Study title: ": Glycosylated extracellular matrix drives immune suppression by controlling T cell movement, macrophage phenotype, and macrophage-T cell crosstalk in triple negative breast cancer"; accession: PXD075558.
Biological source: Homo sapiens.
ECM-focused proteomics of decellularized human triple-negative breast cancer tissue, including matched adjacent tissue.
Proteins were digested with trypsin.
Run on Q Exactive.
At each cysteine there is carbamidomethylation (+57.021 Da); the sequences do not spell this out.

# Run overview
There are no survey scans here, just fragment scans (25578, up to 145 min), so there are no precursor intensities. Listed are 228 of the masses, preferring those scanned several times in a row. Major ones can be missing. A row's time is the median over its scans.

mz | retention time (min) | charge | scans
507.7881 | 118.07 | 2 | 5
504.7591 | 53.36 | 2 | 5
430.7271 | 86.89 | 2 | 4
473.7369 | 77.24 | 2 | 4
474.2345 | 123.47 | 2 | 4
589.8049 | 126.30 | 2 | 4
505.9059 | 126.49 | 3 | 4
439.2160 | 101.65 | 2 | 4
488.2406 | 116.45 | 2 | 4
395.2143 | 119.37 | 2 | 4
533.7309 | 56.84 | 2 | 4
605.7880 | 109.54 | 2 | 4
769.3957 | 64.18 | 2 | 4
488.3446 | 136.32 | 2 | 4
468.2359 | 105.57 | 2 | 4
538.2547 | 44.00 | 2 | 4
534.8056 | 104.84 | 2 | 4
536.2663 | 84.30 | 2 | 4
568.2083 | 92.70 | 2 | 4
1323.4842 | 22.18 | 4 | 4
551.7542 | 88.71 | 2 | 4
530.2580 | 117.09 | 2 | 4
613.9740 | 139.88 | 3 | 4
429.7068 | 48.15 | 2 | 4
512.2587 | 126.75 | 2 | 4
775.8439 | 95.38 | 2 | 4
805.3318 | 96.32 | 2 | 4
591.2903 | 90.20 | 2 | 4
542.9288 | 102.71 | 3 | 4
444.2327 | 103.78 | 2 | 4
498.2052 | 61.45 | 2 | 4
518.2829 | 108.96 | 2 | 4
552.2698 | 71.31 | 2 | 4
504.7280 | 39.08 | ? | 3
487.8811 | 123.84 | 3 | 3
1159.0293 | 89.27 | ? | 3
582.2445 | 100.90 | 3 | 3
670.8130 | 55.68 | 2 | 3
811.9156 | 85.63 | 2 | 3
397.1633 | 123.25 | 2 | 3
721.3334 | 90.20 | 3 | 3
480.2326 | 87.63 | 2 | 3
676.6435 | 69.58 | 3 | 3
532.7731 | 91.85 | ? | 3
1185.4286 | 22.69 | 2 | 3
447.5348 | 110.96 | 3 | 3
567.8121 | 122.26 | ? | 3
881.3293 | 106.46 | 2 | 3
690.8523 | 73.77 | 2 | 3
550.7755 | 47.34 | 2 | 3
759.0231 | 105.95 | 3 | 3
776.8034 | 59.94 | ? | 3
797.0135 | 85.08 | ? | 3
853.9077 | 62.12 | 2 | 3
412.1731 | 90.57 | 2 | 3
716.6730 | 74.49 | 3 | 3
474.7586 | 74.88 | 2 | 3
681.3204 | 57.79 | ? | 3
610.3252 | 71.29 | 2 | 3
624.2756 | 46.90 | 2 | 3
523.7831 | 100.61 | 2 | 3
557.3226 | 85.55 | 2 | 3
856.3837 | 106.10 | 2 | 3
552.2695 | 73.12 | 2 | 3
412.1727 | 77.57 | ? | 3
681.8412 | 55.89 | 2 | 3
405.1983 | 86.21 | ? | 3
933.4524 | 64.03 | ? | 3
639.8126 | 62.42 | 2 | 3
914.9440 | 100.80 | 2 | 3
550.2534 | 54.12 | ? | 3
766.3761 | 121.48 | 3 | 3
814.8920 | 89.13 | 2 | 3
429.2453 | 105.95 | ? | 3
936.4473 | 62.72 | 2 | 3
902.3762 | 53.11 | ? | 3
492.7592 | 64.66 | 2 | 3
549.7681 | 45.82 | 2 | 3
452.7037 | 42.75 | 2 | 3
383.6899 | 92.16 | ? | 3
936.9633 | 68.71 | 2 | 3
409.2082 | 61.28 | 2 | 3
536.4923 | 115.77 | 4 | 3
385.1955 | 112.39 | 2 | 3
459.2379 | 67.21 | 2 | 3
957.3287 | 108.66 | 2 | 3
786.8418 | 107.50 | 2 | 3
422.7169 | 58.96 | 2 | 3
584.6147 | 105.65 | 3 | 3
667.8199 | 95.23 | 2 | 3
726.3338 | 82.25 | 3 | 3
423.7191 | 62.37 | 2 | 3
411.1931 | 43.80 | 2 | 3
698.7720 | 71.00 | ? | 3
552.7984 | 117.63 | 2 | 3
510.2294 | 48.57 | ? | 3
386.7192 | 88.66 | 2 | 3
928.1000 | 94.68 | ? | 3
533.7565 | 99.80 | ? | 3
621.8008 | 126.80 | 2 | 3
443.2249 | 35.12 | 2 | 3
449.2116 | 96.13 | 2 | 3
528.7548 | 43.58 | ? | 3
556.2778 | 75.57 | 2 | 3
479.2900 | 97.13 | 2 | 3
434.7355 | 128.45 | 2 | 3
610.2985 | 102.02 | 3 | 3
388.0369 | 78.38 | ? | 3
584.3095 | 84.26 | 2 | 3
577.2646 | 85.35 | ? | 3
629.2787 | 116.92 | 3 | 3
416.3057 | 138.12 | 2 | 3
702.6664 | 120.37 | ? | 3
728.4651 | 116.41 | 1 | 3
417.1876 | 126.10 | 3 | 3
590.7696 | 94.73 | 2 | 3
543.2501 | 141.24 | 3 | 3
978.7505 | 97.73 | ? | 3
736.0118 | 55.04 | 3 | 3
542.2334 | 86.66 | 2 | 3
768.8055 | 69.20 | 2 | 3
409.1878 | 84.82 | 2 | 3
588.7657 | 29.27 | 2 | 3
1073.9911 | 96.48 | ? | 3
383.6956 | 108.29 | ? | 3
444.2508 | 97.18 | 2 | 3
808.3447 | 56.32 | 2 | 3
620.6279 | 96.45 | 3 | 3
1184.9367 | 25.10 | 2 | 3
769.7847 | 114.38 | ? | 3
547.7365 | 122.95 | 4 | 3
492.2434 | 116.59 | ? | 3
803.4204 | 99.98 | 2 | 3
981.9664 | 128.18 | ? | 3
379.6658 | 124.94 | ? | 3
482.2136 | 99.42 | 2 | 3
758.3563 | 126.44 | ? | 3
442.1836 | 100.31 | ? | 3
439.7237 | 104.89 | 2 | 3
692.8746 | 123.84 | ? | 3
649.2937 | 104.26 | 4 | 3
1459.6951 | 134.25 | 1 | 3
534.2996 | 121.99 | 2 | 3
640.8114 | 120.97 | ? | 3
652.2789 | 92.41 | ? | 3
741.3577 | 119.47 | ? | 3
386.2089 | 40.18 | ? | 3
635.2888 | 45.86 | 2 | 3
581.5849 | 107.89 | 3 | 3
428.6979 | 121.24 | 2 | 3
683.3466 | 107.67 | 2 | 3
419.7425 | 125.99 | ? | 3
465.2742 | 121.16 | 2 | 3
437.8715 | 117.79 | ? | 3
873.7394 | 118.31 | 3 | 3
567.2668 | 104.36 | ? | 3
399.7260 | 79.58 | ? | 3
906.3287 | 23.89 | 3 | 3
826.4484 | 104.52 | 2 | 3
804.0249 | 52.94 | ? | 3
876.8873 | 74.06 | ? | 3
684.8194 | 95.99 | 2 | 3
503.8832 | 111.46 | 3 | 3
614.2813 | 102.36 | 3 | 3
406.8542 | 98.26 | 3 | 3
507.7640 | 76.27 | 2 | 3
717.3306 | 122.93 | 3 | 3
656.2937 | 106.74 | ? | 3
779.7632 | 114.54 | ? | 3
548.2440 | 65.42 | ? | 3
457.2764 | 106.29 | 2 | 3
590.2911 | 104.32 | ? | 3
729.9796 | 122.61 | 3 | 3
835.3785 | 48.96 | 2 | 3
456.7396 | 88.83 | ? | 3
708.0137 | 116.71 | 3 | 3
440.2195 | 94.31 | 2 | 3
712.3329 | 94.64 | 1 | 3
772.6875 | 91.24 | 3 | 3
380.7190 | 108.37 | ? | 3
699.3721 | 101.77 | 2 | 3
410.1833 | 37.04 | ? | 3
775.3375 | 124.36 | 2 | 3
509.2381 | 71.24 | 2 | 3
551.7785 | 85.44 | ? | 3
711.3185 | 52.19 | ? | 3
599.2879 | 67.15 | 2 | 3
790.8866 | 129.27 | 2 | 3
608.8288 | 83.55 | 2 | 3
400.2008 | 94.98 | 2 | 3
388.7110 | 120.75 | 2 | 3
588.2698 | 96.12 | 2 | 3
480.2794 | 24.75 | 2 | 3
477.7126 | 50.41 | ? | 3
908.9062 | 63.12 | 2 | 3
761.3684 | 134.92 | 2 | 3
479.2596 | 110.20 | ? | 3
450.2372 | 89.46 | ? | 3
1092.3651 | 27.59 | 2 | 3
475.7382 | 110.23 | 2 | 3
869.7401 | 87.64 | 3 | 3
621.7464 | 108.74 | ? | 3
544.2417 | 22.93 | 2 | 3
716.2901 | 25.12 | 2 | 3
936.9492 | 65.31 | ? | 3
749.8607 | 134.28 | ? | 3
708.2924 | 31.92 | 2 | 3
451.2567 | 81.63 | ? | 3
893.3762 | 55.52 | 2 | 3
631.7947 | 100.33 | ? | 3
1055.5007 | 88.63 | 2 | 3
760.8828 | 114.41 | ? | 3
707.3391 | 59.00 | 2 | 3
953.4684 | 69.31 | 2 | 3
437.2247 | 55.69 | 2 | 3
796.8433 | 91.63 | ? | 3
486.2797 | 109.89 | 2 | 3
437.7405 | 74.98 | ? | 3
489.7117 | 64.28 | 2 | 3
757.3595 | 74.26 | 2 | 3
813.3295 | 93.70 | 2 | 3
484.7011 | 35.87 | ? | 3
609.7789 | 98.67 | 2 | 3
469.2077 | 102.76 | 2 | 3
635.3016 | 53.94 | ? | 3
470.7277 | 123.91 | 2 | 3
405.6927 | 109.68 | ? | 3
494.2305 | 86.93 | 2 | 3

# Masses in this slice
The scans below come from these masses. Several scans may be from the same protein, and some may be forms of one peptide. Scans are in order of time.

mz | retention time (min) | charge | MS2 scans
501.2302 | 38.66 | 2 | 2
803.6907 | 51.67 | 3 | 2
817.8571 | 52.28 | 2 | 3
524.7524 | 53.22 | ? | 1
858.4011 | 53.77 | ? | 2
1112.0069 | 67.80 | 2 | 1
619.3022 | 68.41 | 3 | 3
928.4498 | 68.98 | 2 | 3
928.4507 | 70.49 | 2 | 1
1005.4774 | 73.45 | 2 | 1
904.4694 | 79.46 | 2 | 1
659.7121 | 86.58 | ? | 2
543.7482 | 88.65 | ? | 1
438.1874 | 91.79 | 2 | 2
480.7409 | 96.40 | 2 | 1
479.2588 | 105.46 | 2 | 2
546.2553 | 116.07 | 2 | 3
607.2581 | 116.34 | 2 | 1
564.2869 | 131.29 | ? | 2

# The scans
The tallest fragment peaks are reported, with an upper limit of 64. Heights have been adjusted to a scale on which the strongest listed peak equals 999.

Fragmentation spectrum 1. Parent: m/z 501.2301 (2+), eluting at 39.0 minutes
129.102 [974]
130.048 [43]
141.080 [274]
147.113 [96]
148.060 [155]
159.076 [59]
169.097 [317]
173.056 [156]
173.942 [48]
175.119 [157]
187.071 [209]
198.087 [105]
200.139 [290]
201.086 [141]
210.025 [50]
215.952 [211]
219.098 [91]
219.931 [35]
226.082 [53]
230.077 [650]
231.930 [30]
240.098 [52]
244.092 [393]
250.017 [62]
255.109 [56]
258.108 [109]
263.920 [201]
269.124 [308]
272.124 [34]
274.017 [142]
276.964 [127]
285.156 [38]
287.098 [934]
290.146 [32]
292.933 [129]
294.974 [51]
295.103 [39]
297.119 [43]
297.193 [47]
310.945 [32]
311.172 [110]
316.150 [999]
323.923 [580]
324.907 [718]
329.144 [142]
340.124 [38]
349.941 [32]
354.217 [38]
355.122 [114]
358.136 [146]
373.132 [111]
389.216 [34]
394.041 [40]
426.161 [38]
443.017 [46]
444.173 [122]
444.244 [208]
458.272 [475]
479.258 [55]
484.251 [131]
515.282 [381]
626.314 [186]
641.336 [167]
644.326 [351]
Ranked matches: {"[+43.0058]-ADGAEAKPAE": "85%", "none of these": "15%"}
Labelled peaks:
130.048 → y1-H2O
148.060 → y1
201.086 → y2-H2O
219.098 → y2
230.077 → b2
240.098 → GAE-H2O internal
244.092 → DGA internal
258.108 → GAE internal
272.124 → AEA internal
287.098 → b3
297.193 → AKP internal
316.150 → y3
329.144 → GAEA internal
340.124 → b4-H2O
358.136 → b4
444.244 → y4
515.282 → y5
626.314 → y6-H2O
644.326 → y6

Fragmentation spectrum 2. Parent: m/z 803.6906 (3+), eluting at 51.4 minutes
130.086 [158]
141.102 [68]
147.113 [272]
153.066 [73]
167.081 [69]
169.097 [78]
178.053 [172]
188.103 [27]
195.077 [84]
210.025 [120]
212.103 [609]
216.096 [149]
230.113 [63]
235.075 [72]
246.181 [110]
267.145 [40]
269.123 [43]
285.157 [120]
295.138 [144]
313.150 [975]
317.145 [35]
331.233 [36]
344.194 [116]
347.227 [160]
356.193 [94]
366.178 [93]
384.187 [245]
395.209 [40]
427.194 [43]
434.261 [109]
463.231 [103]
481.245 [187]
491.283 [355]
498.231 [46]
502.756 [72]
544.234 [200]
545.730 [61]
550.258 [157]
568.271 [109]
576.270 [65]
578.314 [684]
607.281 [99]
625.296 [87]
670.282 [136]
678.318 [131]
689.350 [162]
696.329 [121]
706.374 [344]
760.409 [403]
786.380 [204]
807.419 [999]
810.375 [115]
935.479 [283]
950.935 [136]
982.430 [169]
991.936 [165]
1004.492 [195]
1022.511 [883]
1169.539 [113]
Ranked matches: unidentified

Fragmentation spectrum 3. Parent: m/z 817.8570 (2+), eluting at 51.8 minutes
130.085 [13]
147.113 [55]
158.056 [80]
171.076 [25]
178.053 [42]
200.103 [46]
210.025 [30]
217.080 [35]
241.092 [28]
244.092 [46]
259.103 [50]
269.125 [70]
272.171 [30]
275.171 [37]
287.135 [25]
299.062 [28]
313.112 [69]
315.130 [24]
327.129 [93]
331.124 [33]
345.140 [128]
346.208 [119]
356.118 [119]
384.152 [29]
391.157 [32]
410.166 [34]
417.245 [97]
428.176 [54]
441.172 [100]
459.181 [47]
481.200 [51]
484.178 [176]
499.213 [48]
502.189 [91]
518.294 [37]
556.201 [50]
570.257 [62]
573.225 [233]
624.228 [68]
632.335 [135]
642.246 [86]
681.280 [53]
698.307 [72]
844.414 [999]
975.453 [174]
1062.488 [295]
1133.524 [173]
Ranked matches: {"[+43.0058]-NTDQASMPDNTAAQK": "85%", "none of these": "15%"}
Labelled peaks:
130.085 → y1-NH3
147.113 → y1
158.056 → b1
200.103 → QA internal
217.080 → TD internal
241.092 → b2-H2O
244.092 → DQ internal
259.103 → b2
269.125 → QAS-H2O internal
275.171 → y2
287.135 → QAS internal
313.112 → DNT-H2O internal
315.130 → DQA internal
327.129 → PDN internal
331.124 → DNT internal
345.140 → TDQ internal
346.208 → y3
356.118 → b3-H2O
417.245 → y4
428.176 → PDNT internal
484.178 → b4-H2O
499.213 → PDNTA internal
502.189 → b4
518.294 → y5
556.201 → b5-NH3
573.225 → b5
632.335 → y6
642.246 → b6-H2O
844.414 → y8
975.453 → y9
1062.488 → y10
1133.524 → y11

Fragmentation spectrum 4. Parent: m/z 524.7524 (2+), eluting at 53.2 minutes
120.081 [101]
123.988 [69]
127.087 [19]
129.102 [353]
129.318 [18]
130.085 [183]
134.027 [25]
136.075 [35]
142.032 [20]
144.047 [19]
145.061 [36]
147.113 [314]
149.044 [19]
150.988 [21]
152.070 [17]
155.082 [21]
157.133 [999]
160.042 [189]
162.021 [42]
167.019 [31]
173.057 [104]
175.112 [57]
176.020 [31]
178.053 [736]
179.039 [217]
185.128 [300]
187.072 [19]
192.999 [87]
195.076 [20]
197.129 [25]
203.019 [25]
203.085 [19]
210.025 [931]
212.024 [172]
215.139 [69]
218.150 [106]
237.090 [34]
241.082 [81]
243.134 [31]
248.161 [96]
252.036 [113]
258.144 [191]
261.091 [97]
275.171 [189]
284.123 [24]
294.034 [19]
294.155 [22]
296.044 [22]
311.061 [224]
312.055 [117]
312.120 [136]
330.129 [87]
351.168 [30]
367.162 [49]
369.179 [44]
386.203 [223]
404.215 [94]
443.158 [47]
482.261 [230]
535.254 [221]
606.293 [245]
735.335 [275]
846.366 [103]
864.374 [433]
Ranked matches: {"ALEEAMEQK": "99%"}
Labelled peaks:
129.102 → y1-H2O
130.085 → y1-NH3
147.113 → y1
157.133 → a2
185.128 → b2
203.085 → AM internal
215.139 → LE-CO internal
243.134 → LE internal
258.144 → y2-NH3
261.091 → ME internal
275.171 → y2
312.120 → EEA-H2O internal
330.129 → EEA internal
386.203 → y3-H2O
404.215 → y3
535.254 → y4
606.293 → y5
735.335 → y6
846.366 → y7-H2O
864.374 → y7

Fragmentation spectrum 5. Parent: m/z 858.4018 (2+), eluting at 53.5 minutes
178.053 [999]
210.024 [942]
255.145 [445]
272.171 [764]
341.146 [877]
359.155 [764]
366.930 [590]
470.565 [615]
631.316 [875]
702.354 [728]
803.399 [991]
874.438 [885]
Ranked matches: {"[+42.0106]-ATSGANGPGSATASASNPR": "90%"}
Labelled peaks:
255.145 → y2-NH3
272.171 → y2
341.146 → b4-H2O
359.155 → b4
631.316 → y6
702.354 → y7
803.399 → y8
874.438 → y9

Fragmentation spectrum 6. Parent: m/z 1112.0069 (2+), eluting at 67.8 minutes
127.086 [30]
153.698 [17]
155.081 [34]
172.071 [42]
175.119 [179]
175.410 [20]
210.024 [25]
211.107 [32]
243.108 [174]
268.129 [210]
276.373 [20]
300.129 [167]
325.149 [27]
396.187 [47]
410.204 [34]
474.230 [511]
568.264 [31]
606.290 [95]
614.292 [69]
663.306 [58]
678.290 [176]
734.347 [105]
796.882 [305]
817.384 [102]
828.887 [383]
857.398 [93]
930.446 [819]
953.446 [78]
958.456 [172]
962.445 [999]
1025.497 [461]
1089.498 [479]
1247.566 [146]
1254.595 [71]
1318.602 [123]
Ranked matches: {"GASGP[+15.9949]AGPP[+15.9949]GAQGPP[+15.9949]GLQGM[+15.9949]P[+15.9949]GER": "15%", "GASGPAGP[+15.9949]P[+15.9949]GAQGPP[+15.9949]GLQGM[+15.9949]P[+15.9949]GER": "10%", "GASGPAGPP[+15.9949]GAQGP[+15.9949]P[+15.9949]GLQGM[+15.9949]P[+15.9949]GER": "5%", "none of these": "70%"}
Labelled peaks (top candidate):
127.086 → GP-CO internal
155.081 → GP internal
175.119 → y1
211.107 → PP[+15.9949] internal
268.129 → GPP[+15.9949] internal
325.149 → GPP[+15.9949]G internal
396.187 → QGPP[+15.9949] internal
474.230 → y4
614.292 → y6-CH4SO
678.290 → y6
1025.497 → y10-CH4SO
1089.498 → y10
1247.566 → b15

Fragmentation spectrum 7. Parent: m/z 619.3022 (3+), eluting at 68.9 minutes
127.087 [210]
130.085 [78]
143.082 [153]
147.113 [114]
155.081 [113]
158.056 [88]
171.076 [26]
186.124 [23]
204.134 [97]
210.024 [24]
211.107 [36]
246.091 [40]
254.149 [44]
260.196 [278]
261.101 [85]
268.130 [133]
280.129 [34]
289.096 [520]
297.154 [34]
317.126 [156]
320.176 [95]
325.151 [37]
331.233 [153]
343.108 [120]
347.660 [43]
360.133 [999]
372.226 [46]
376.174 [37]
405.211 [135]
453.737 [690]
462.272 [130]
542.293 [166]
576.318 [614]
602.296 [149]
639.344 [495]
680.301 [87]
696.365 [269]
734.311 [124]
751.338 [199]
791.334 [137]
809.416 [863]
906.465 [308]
Ranked matches: {"VGPP[+15.9949]GSNGNPGPP[+15.9949]GPPGPSGK": "20%", "VGPPGSNGNP[+15.9949]GPP[+15.9949]GPPGPSGK": "20%", "none of these": "60%"}
Labelled peaks (top candidate):
127.087 → GP-CO internal
130.085 → y1-NH3
143.082 → P[+15.9949]G-CO internal
147.113 → y1
155.081 → GP internal
171.076 → P[+15.9949]G internal
186.124 → y2-H2O
204.134 → y2
211.107 → PP[+15.9949] internal
254.149 → b3
268.130 → GPP[+15.9949] internal
320.176 → y7++
325.151 → GPP[+15.9949]G internal
405.211 → y9++
453.737 → y10++
542.293 → y6
639.344 → y7
696.365 → y8
809.416 → y9
906.465 → y10

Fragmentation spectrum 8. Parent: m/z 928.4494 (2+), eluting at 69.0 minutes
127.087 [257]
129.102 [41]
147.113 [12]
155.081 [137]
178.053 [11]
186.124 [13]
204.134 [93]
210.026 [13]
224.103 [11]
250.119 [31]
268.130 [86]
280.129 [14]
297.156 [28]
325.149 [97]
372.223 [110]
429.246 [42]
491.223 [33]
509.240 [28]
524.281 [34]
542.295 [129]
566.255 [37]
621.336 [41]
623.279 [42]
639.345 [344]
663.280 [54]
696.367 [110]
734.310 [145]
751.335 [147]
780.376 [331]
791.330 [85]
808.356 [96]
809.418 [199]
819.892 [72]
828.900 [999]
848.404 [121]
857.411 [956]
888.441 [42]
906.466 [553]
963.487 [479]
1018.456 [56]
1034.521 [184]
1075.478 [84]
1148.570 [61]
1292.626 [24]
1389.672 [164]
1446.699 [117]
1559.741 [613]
Ranked matches: {"VGPPGSNGNP[+15.9949]GPP[+15.9949]GPPGPSGK": "30%", "VGPP[+15.9949]GSNGNPGPP[+15.9949]GPPGPSGK": "5%", "none of these": "65%"}
Labelled peaks (top candidate):
129.102 → a2
147.113 → y1
186.124 → y2-H2O
204.134 → y2
268.130 → P[+15.9949]GP internal
325.149 → GPP[+15.9949]G internal
524.281 → y6-H2O
542.295 → y6
621.336 → y7-H2O
639.345 → y7
696.367 → y8
809.418 → y9
906.466 → y10
963.487 → y11

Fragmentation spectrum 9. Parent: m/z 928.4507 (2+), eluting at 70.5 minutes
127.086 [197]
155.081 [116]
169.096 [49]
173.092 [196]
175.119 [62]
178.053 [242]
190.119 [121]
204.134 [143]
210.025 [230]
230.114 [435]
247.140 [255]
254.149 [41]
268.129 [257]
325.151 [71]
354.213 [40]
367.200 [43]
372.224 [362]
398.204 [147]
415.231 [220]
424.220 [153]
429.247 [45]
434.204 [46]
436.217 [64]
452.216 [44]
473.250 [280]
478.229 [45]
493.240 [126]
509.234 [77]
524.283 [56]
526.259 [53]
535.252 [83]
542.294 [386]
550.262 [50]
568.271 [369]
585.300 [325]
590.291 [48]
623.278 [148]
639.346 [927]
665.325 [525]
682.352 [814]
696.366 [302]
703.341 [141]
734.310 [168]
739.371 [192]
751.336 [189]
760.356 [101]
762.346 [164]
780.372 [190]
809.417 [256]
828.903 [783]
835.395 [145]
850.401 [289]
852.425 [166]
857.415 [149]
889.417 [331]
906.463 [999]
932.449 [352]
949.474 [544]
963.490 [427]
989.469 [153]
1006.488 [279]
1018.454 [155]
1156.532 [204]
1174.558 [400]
Ranked matches: {"VGPP[+15.9949]GSNGNPGPP[+15.9949]GPPGPSGK": "55%", "VGPPGSNGNP[+15.9949]GPP[+15.9949]GPPGPSGK": "15%", "none of these": "30%"}
Labelled peaks (top candidate):
204.134 → y2
254.149 → b3
268.129 → GPP[+15.9949] internal
325.151 → GPP[+15.9949]G internal
367.200 → b4
424.220 → b5
436.217 → PPGPS internal
473.250 → y11-H2O++
493.240 → b6-H2O
524.283 → y6-H2O
542.294 → y6
639.346 → y7
696.366 → y8
809.417 → y9
850.401 → y19++
906.463 → y10
963.490 → y11

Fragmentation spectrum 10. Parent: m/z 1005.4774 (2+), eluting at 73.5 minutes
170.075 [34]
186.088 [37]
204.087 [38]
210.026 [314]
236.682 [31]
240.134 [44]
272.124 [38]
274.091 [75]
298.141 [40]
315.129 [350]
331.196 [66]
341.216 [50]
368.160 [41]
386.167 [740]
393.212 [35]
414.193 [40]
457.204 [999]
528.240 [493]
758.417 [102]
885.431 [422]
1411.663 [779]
Ranked matches: {"[+43.0058]-AAEAAAAPAESAAPAAGEEPSK": "40%", "none of these": "60%"}
Labelled peaks:
186.088 → b2
240.134 → AAP internal
272.124 → AEA internal
298.141 → PAE internal
315.129 → b3
331.196 → y3
368.160 → b4-H2O
386.167 → b4
457.204 → b5
528.240 → b6
885.431 → y9
1411.663 → y15

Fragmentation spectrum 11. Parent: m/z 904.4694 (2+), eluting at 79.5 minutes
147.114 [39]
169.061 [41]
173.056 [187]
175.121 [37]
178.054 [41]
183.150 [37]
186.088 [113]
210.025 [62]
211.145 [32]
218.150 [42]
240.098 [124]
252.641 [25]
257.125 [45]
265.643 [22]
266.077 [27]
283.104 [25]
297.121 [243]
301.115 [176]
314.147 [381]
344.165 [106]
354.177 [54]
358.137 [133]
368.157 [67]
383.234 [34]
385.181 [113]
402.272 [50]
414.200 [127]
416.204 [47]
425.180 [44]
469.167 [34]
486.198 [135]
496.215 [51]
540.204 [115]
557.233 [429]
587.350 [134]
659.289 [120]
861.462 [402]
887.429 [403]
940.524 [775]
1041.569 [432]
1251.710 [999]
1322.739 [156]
Ranked matches: {"[+43.0058]-EQGQAPITPQQGQALAK": "90%"}
Labelled peaks:
147.114 → y1
173.056 → b1
183.150 → PI-CO internal
186.088 → QG internal
211.145 → PI internal
218.150 → y2
257.125 → QQ internal
283.104 → b2-H2O
301.115 → b2
314.147 → QGQ internal
354.177 → PQQ internal
358.137 → b3
385.181 → QGQA internal
402.272 → y4
469.167 → b4-NH3
486.198 → b4
540.204 → b5-NH3
557.233 → b5
587.350 → y6
940.524 → y9
1041.569 → y10
1251.710 → y12
1322.739 → y13

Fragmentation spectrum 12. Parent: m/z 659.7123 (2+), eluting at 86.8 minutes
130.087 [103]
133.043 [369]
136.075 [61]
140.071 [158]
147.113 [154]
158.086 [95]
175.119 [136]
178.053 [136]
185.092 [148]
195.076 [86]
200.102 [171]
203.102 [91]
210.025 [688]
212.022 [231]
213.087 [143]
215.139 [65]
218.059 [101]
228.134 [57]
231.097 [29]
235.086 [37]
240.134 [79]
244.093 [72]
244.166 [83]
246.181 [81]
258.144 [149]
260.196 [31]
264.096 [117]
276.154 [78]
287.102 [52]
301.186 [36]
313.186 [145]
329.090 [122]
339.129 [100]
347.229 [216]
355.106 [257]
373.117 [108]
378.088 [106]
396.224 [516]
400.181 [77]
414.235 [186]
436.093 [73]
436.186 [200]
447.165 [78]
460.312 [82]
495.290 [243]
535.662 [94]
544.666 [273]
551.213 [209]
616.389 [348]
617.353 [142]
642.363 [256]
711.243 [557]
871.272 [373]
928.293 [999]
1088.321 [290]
Ranked matches: {"ETCGCCDCEK": "99%"}
Labelled peaks:
130.087 → y1-NH3
133.043 → imm. C(cam)
147.113 → y1
203.102 → a2
213.087 → b2-H2O
231.097 → b2
258.144 → y2-H2O
276.154 → y2
373.117 → b3-H2O
378.088 → CGC internal
436.093 → CCD internal
436.186 → y3
535.662 → y8-H2O++
544.666 → y8++
551.213 → y4
711.243 → y5
871.272 → y6
928.293 → y7
1088.321 → y8

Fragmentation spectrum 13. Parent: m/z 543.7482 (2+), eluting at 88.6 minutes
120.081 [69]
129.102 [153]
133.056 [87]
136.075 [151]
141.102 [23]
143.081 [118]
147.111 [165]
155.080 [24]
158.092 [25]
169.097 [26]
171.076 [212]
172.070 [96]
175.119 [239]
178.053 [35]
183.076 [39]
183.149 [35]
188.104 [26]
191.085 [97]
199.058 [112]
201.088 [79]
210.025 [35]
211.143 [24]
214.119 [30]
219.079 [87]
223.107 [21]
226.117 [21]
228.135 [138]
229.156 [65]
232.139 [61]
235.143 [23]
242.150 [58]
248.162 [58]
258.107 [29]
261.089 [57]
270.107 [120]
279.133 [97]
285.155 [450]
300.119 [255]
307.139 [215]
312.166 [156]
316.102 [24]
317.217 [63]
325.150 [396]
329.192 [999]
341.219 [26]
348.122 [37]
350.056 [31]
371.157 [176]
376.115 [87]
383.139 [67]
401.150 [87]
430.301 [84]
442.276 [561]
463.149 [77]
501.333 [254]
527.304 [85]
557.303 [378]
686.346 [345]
Ranked matches: {"[-17.0265]-QASMEDIPGR": "99%"}
Labelled peaks:
155.080 → a2
158.092 → y1-NH3
175.119 → y1
183.076 → b2
183.149 → IP-CO internal
191.085 → SM-CO internal
211.143 → IP internal
219.079 → SM internal
232.139 → y2
261.089 → ME internal
270.107 → b3
312.166 → y3-NH3
329.192 → y3
348.122 → SME internal
376.115 → MED internal
383.139 → b4-H2O
401.150 → b4
442.276 → y4
463.149 → SMED internal
557.303 → y5
686.346 → y6

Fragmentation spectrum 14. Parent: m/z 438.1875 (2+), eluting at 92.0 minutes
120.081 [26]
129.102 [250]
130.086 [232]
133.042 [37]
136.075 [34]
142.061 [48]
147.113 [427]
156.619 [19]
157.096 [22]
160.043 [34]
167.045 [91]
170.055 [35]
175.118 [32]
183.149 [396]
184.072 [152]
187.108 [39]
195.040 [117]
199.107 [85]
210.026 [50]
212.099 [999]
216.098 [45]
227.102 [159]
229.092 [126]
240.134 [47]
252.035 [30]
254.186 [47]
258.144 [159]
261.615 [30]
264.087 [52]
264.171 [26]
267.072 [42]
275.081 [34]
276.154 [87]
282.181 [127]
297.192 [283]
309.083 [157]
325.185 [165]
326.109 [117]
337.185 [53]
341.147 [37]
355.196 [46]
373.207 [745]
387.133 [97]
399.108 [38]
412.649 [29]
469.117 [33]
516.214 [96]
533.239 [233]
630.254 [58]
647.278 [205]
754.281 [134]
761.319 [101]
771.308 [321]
Ranked matches: {"NNNCPEK": "99%"}
Labelled peaks:
129.102 → y1-H2O
130.086 → y1-NH3
133.042 → imm. C(cam)
147.113 → y1
229.092 → b2
258.144 → y2-H2O
276.154 → y2
326.109 → b3-NH3
355.196 → y3-H2O
373.207 → y3
387.133 → CPE internal
516.214 → y4-NH3
533.239 → y4
630.254 → y5-NH3
647.278 → y5
761.319 → y6

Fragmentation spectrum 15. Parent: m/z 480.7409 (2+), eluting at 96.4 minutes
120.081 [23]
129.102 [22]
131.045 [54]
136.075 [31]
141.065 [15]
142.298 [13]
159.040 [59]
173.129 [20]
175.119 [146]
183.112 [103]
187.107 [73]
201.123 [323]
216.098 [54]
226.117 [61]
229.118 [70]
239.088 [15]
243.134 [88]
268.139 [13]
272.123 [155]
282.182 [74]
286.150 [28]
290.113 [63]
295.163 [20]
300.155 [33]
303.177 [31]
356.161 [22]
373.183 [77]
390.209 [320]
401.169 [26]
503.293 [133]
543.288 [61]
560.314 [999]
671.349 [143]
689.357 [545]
Ranked matches: {"[+43.0058]-DLEGLSQR": "90%"}
Labelled peaks:
131.045 → a1
159.040 → b1
173.129 → LS-CO internal
175.119 → y1
183.112 → LS-H2O internal
201.123 → LS internal
216.098 → SQ internal
243.134 → LE internal
272.123 → b2
286.150 → y2-NH3
300.155 → LEG internal
303.177 → y2
373.183 → y3-NH3
390.209 → y3
401.169 → b3
503.293 → y4
543.288 → y5-NH3
560.314 → y5
671.349 → y6-H2O
689.357 → y6

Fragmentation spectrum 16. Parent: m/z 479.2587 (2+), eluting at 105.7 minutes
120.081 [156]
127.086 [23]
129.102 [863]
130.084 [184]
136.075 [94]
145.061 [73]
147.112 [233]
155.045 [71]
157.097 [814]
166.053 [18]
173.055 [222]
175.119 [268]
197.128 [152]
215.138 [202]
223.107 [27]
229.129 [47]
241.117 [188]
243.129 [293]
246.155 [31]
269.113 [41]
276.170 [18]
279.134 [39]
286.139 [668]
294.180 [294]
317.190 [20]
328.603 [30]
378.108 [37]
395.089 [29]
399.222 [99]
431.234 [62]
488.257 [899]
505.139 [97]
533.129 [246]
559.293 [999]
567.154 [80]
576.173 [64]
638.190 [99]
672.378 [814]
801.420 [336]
Ranked matches: {"[+43.0058]-EIIQHFK": "90%"}
Labelled peaks:
120.081 → imm. F
129.102 → y1-H2O
130.084 → y1-NH3
145.061 → a1
147.112 → y1
173.055 → b1
276.170 → y2-H2O
286.139 → b2
294.180 → y2
399.222 → b3
431.234 → y3
559.293 → y4
672.378 → y5

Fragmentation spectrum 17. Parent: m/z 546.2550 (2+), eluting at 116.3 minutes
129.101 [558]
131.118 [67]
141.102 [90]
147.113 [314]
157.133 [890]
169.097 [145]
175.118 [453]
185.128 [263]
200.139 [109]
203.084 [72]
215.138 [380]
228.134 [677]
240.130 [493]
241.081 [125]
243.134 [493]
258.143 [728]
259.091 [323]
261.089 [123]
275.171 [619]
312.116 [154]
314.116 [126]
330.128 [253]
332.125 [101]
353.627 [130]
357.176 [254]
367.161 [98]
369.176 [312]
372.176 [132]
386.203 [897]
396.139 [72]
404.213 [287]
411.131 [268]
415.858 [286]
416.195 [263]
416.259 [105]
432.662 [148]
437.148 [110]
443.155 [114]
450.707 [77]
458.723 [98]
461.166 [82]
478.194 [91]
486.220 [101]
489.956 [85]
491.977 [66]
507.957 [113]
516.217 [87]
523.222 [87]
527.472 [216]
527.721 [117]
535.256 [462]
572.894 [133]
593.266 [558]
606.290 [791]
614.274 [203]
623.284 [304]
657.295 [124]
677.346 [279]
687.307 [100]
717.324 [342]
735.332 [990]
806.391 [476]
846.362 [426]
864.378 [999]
Compared with scan 4, the neutral mass is about 43.01 Da heavier. Recurring here: scan 4's y1, y2, y3, y4, y5, y6 and y7. Shifted by that mass: scan 4's b2 to 228.134.
Ranked matches: {"[+43.0058]-ALEEAMEQK": "85%", "none of these": "15%"}
Labelled peaks:
129.101 → y1-H2O
147.113 → y1
200.139 → a2
203.084 → AM internal
215.138 → LE-CO internal
228.134 → b2
241.081 → EE-H2O internal
243.134 → LE internal
258.143 → y2-NH3
259.091 → EE internal
261.089 → ME internal
275.171 → y2
312.116 → EEA-H2O internal
314.116 → EAM-H2O internal
330.128 → EEA internal
332.125 → EAM internal
357.176 → b3
372.176 → LEE internal
386.203 → y3-H2O
404.213 → y3
461.166 → EEAM internal
486.220 → b4
535.256 → y4
606.290 → y5
717.324 → y6-H2O
735.332 → y6
846.362 → y7-H2O
864.378 → y7

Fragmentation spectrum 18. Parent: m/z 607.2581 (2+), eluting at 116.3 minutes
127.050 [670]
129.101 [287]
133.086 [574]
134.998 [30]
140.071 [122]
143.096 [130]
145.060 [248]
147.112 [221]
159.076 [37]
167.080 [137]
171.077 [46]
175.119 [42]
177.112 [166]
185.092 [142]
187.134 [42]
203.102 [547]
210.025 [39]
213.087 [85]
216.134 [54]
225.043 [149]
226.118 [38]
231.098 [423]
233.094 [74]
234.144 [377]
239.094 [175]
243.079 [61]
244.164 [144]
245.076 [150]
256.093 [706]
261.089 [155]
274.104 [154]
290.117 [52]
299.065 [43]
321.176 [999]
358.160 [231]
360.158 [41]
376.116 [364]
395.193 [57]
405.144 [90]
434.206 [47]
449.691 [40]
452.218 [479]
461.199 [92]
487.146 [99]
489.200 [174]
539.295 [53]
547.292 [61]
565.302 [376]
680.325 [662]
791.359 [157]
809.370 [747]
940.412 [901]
Ranked matches: {"[+43.0058]-TEMEDLMSSK": "90%"}
Labelled peaks:
129.101 → y1-H2O
145.060 → b1
147.112 → y1
216.134 → y2-H2O
233.094 → EM-CO internal
234.144 → y2
243.079 → EM-H2O internal
245.076 → ED internal
256.093 → b2-H2O
261.089 → EM internal
274.104 → b2
321.176 → y3
358.160 → EDL internal
360.158 → DLM internal
376.116 → MED internal
405.144 → b3
434.206 → y4-H2O
452.218 → y4
489.200 → MEDL internal
547.292 → y5-H2O
565.302 → y5
680.325 → y6
791.359 → y7-H2O
809.370 → y7
940.412 → y8

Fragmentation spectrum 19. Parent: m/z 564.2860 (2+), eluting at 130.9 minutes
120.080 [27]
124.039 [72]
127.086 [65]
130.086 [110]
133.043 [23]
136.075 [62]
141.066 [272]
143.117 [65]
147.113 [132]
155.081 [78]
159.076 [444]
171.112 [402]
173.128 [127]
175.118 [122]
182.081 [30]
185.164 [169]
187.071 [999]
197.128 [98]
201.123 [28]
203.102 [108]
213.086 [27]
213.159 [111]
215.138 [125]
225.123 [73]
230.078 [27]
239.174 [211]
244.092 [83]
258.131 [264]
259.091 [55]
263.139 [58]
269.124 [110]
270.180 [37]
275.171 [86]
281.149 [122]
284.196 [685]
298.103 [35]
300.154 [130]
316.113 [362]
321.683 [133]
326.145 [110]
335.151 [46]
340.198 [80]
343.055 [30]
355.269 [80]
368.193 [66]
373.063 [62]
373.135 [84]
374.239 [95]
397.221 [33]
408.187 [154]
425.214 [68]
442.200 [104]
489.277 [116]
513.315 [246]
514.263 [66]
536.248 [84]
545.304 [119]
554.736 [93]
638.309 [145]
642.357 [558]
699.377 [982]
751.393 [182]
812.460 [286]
Ranked matches: {"GEELGPGNVQK": "99%"}
Labelled peaks:
127.086 → GP-CO internal
130.086 → y1-NH3
143.117 → LG-CO internal
147.113 → y1
155.081 → GP internal
159.076 → a2
171.112 → LG internal
187.071 → b2
259.091 → EE internal
269.124 → PGN internal
275.171 → y2
298.103 → b3-H2O
300.154 → ELG internal
316.113 → b3
321.683 → y6++
326.145 → GPGN internal
368.193 → PGNV internal
374.239 → y3
545.304 → y5
642.357 → y6
699.377 → y7
812.460 → y8

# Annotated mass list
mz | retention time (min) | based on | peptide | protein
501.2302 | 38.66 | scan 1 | [+43.0058]-ADGAEAKPAE | MYH9
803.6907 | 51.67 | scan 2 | not assigned | -
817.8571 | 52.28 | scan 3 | [+43.0058]-NTDQASMPDNTAAQK | MYH9 (or a close relative)
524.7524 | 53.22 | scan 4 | ALEEAMEQK | MYH9
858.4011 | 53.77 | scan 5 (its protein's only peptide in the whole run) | [+42.0106]-ATSGANGPGSATASASNPR | CRTC2 (rests on one peptide)
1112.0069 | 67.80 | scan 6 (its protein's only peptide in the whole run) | GASGP[+15.9949]AGPP[+15.9949]GAQGPP[+15.9949]GLQGM[+15.9949]P[+15.9949]GER (only a guess) | COL2A1, if the peptide is right (rests on one peptide)
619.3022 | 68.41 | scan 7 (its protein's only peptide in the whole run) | VGPP[+15.9949]GSNGNPGPP[+15.9949]GPPGPSGK (only a guess) | COL2A1, if the peptide is right (rests on one peptide)
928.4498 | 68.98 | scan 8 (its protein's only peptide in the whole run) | VGPPGSNGNP[+15.9949]GPP[+15.9949]GPPGPSGK (only a guess) | COL2A1, if the peptide is right (rests on one peptide)
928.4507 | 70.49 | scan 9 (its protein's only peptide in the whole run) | VGPP[+15.9949]GSNGNPGPP[+15.9949]GPPGPSGK (uncertain) | COL2A1, if the peptide is right (rests on one peptide)
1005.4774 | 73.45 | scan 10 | [+43.0058]-AAEAAAAPAESAAPAAGEEPSK (only a guess) | BASP1, if the peptide is right
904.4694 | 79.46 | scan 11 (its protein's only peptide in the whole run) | [+43.0058]-EQGQAPITPQQGQALAK | RHOG (rests on one peptide)
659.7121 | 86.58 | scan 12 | ETCGCCDCEK | COL6A2
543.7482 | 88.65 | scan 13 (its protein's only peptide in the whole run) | [-17.0265]-QASMEDIPGR | LXN (rests on one peptide)
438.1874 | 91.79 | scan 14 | NNNCPEK | COL6A2
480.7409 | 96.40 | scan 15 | [+43.0058]-DLEGLSQR | MYH9
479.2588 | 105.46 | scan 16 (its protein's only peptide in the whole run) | [+43.0058]-EIIQHFK | FTSJ1 (rests on one peptide)
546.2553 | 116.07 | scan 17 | [+43.0058]-ALEEAMEQK | MYH9
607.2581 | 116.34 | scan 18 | [+43.0058]-TEMEDLMSSK | MYH9
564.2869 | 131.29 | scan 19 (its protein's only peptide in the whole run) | GEELGPGNVQK | MTCH2 (rests on one peptide)

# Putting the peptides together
- Scans 1, 3, 4, 15, 17 and 18: 5 peptides of Myosin-9 (MYH9, P35579). These scans cover residues 359-373, 1393-1400, 1484-1492, 1504-1513 and 1951-1960 of its 1960 residues. 1 of the peptides could also come from a close relative.
- Scans 12 and 14: 2 peptides of Collagen alpha-2(VI) chain (COL6A2, P12110). These scans cover residues 34-40 and 600-609 of its 1019 residues.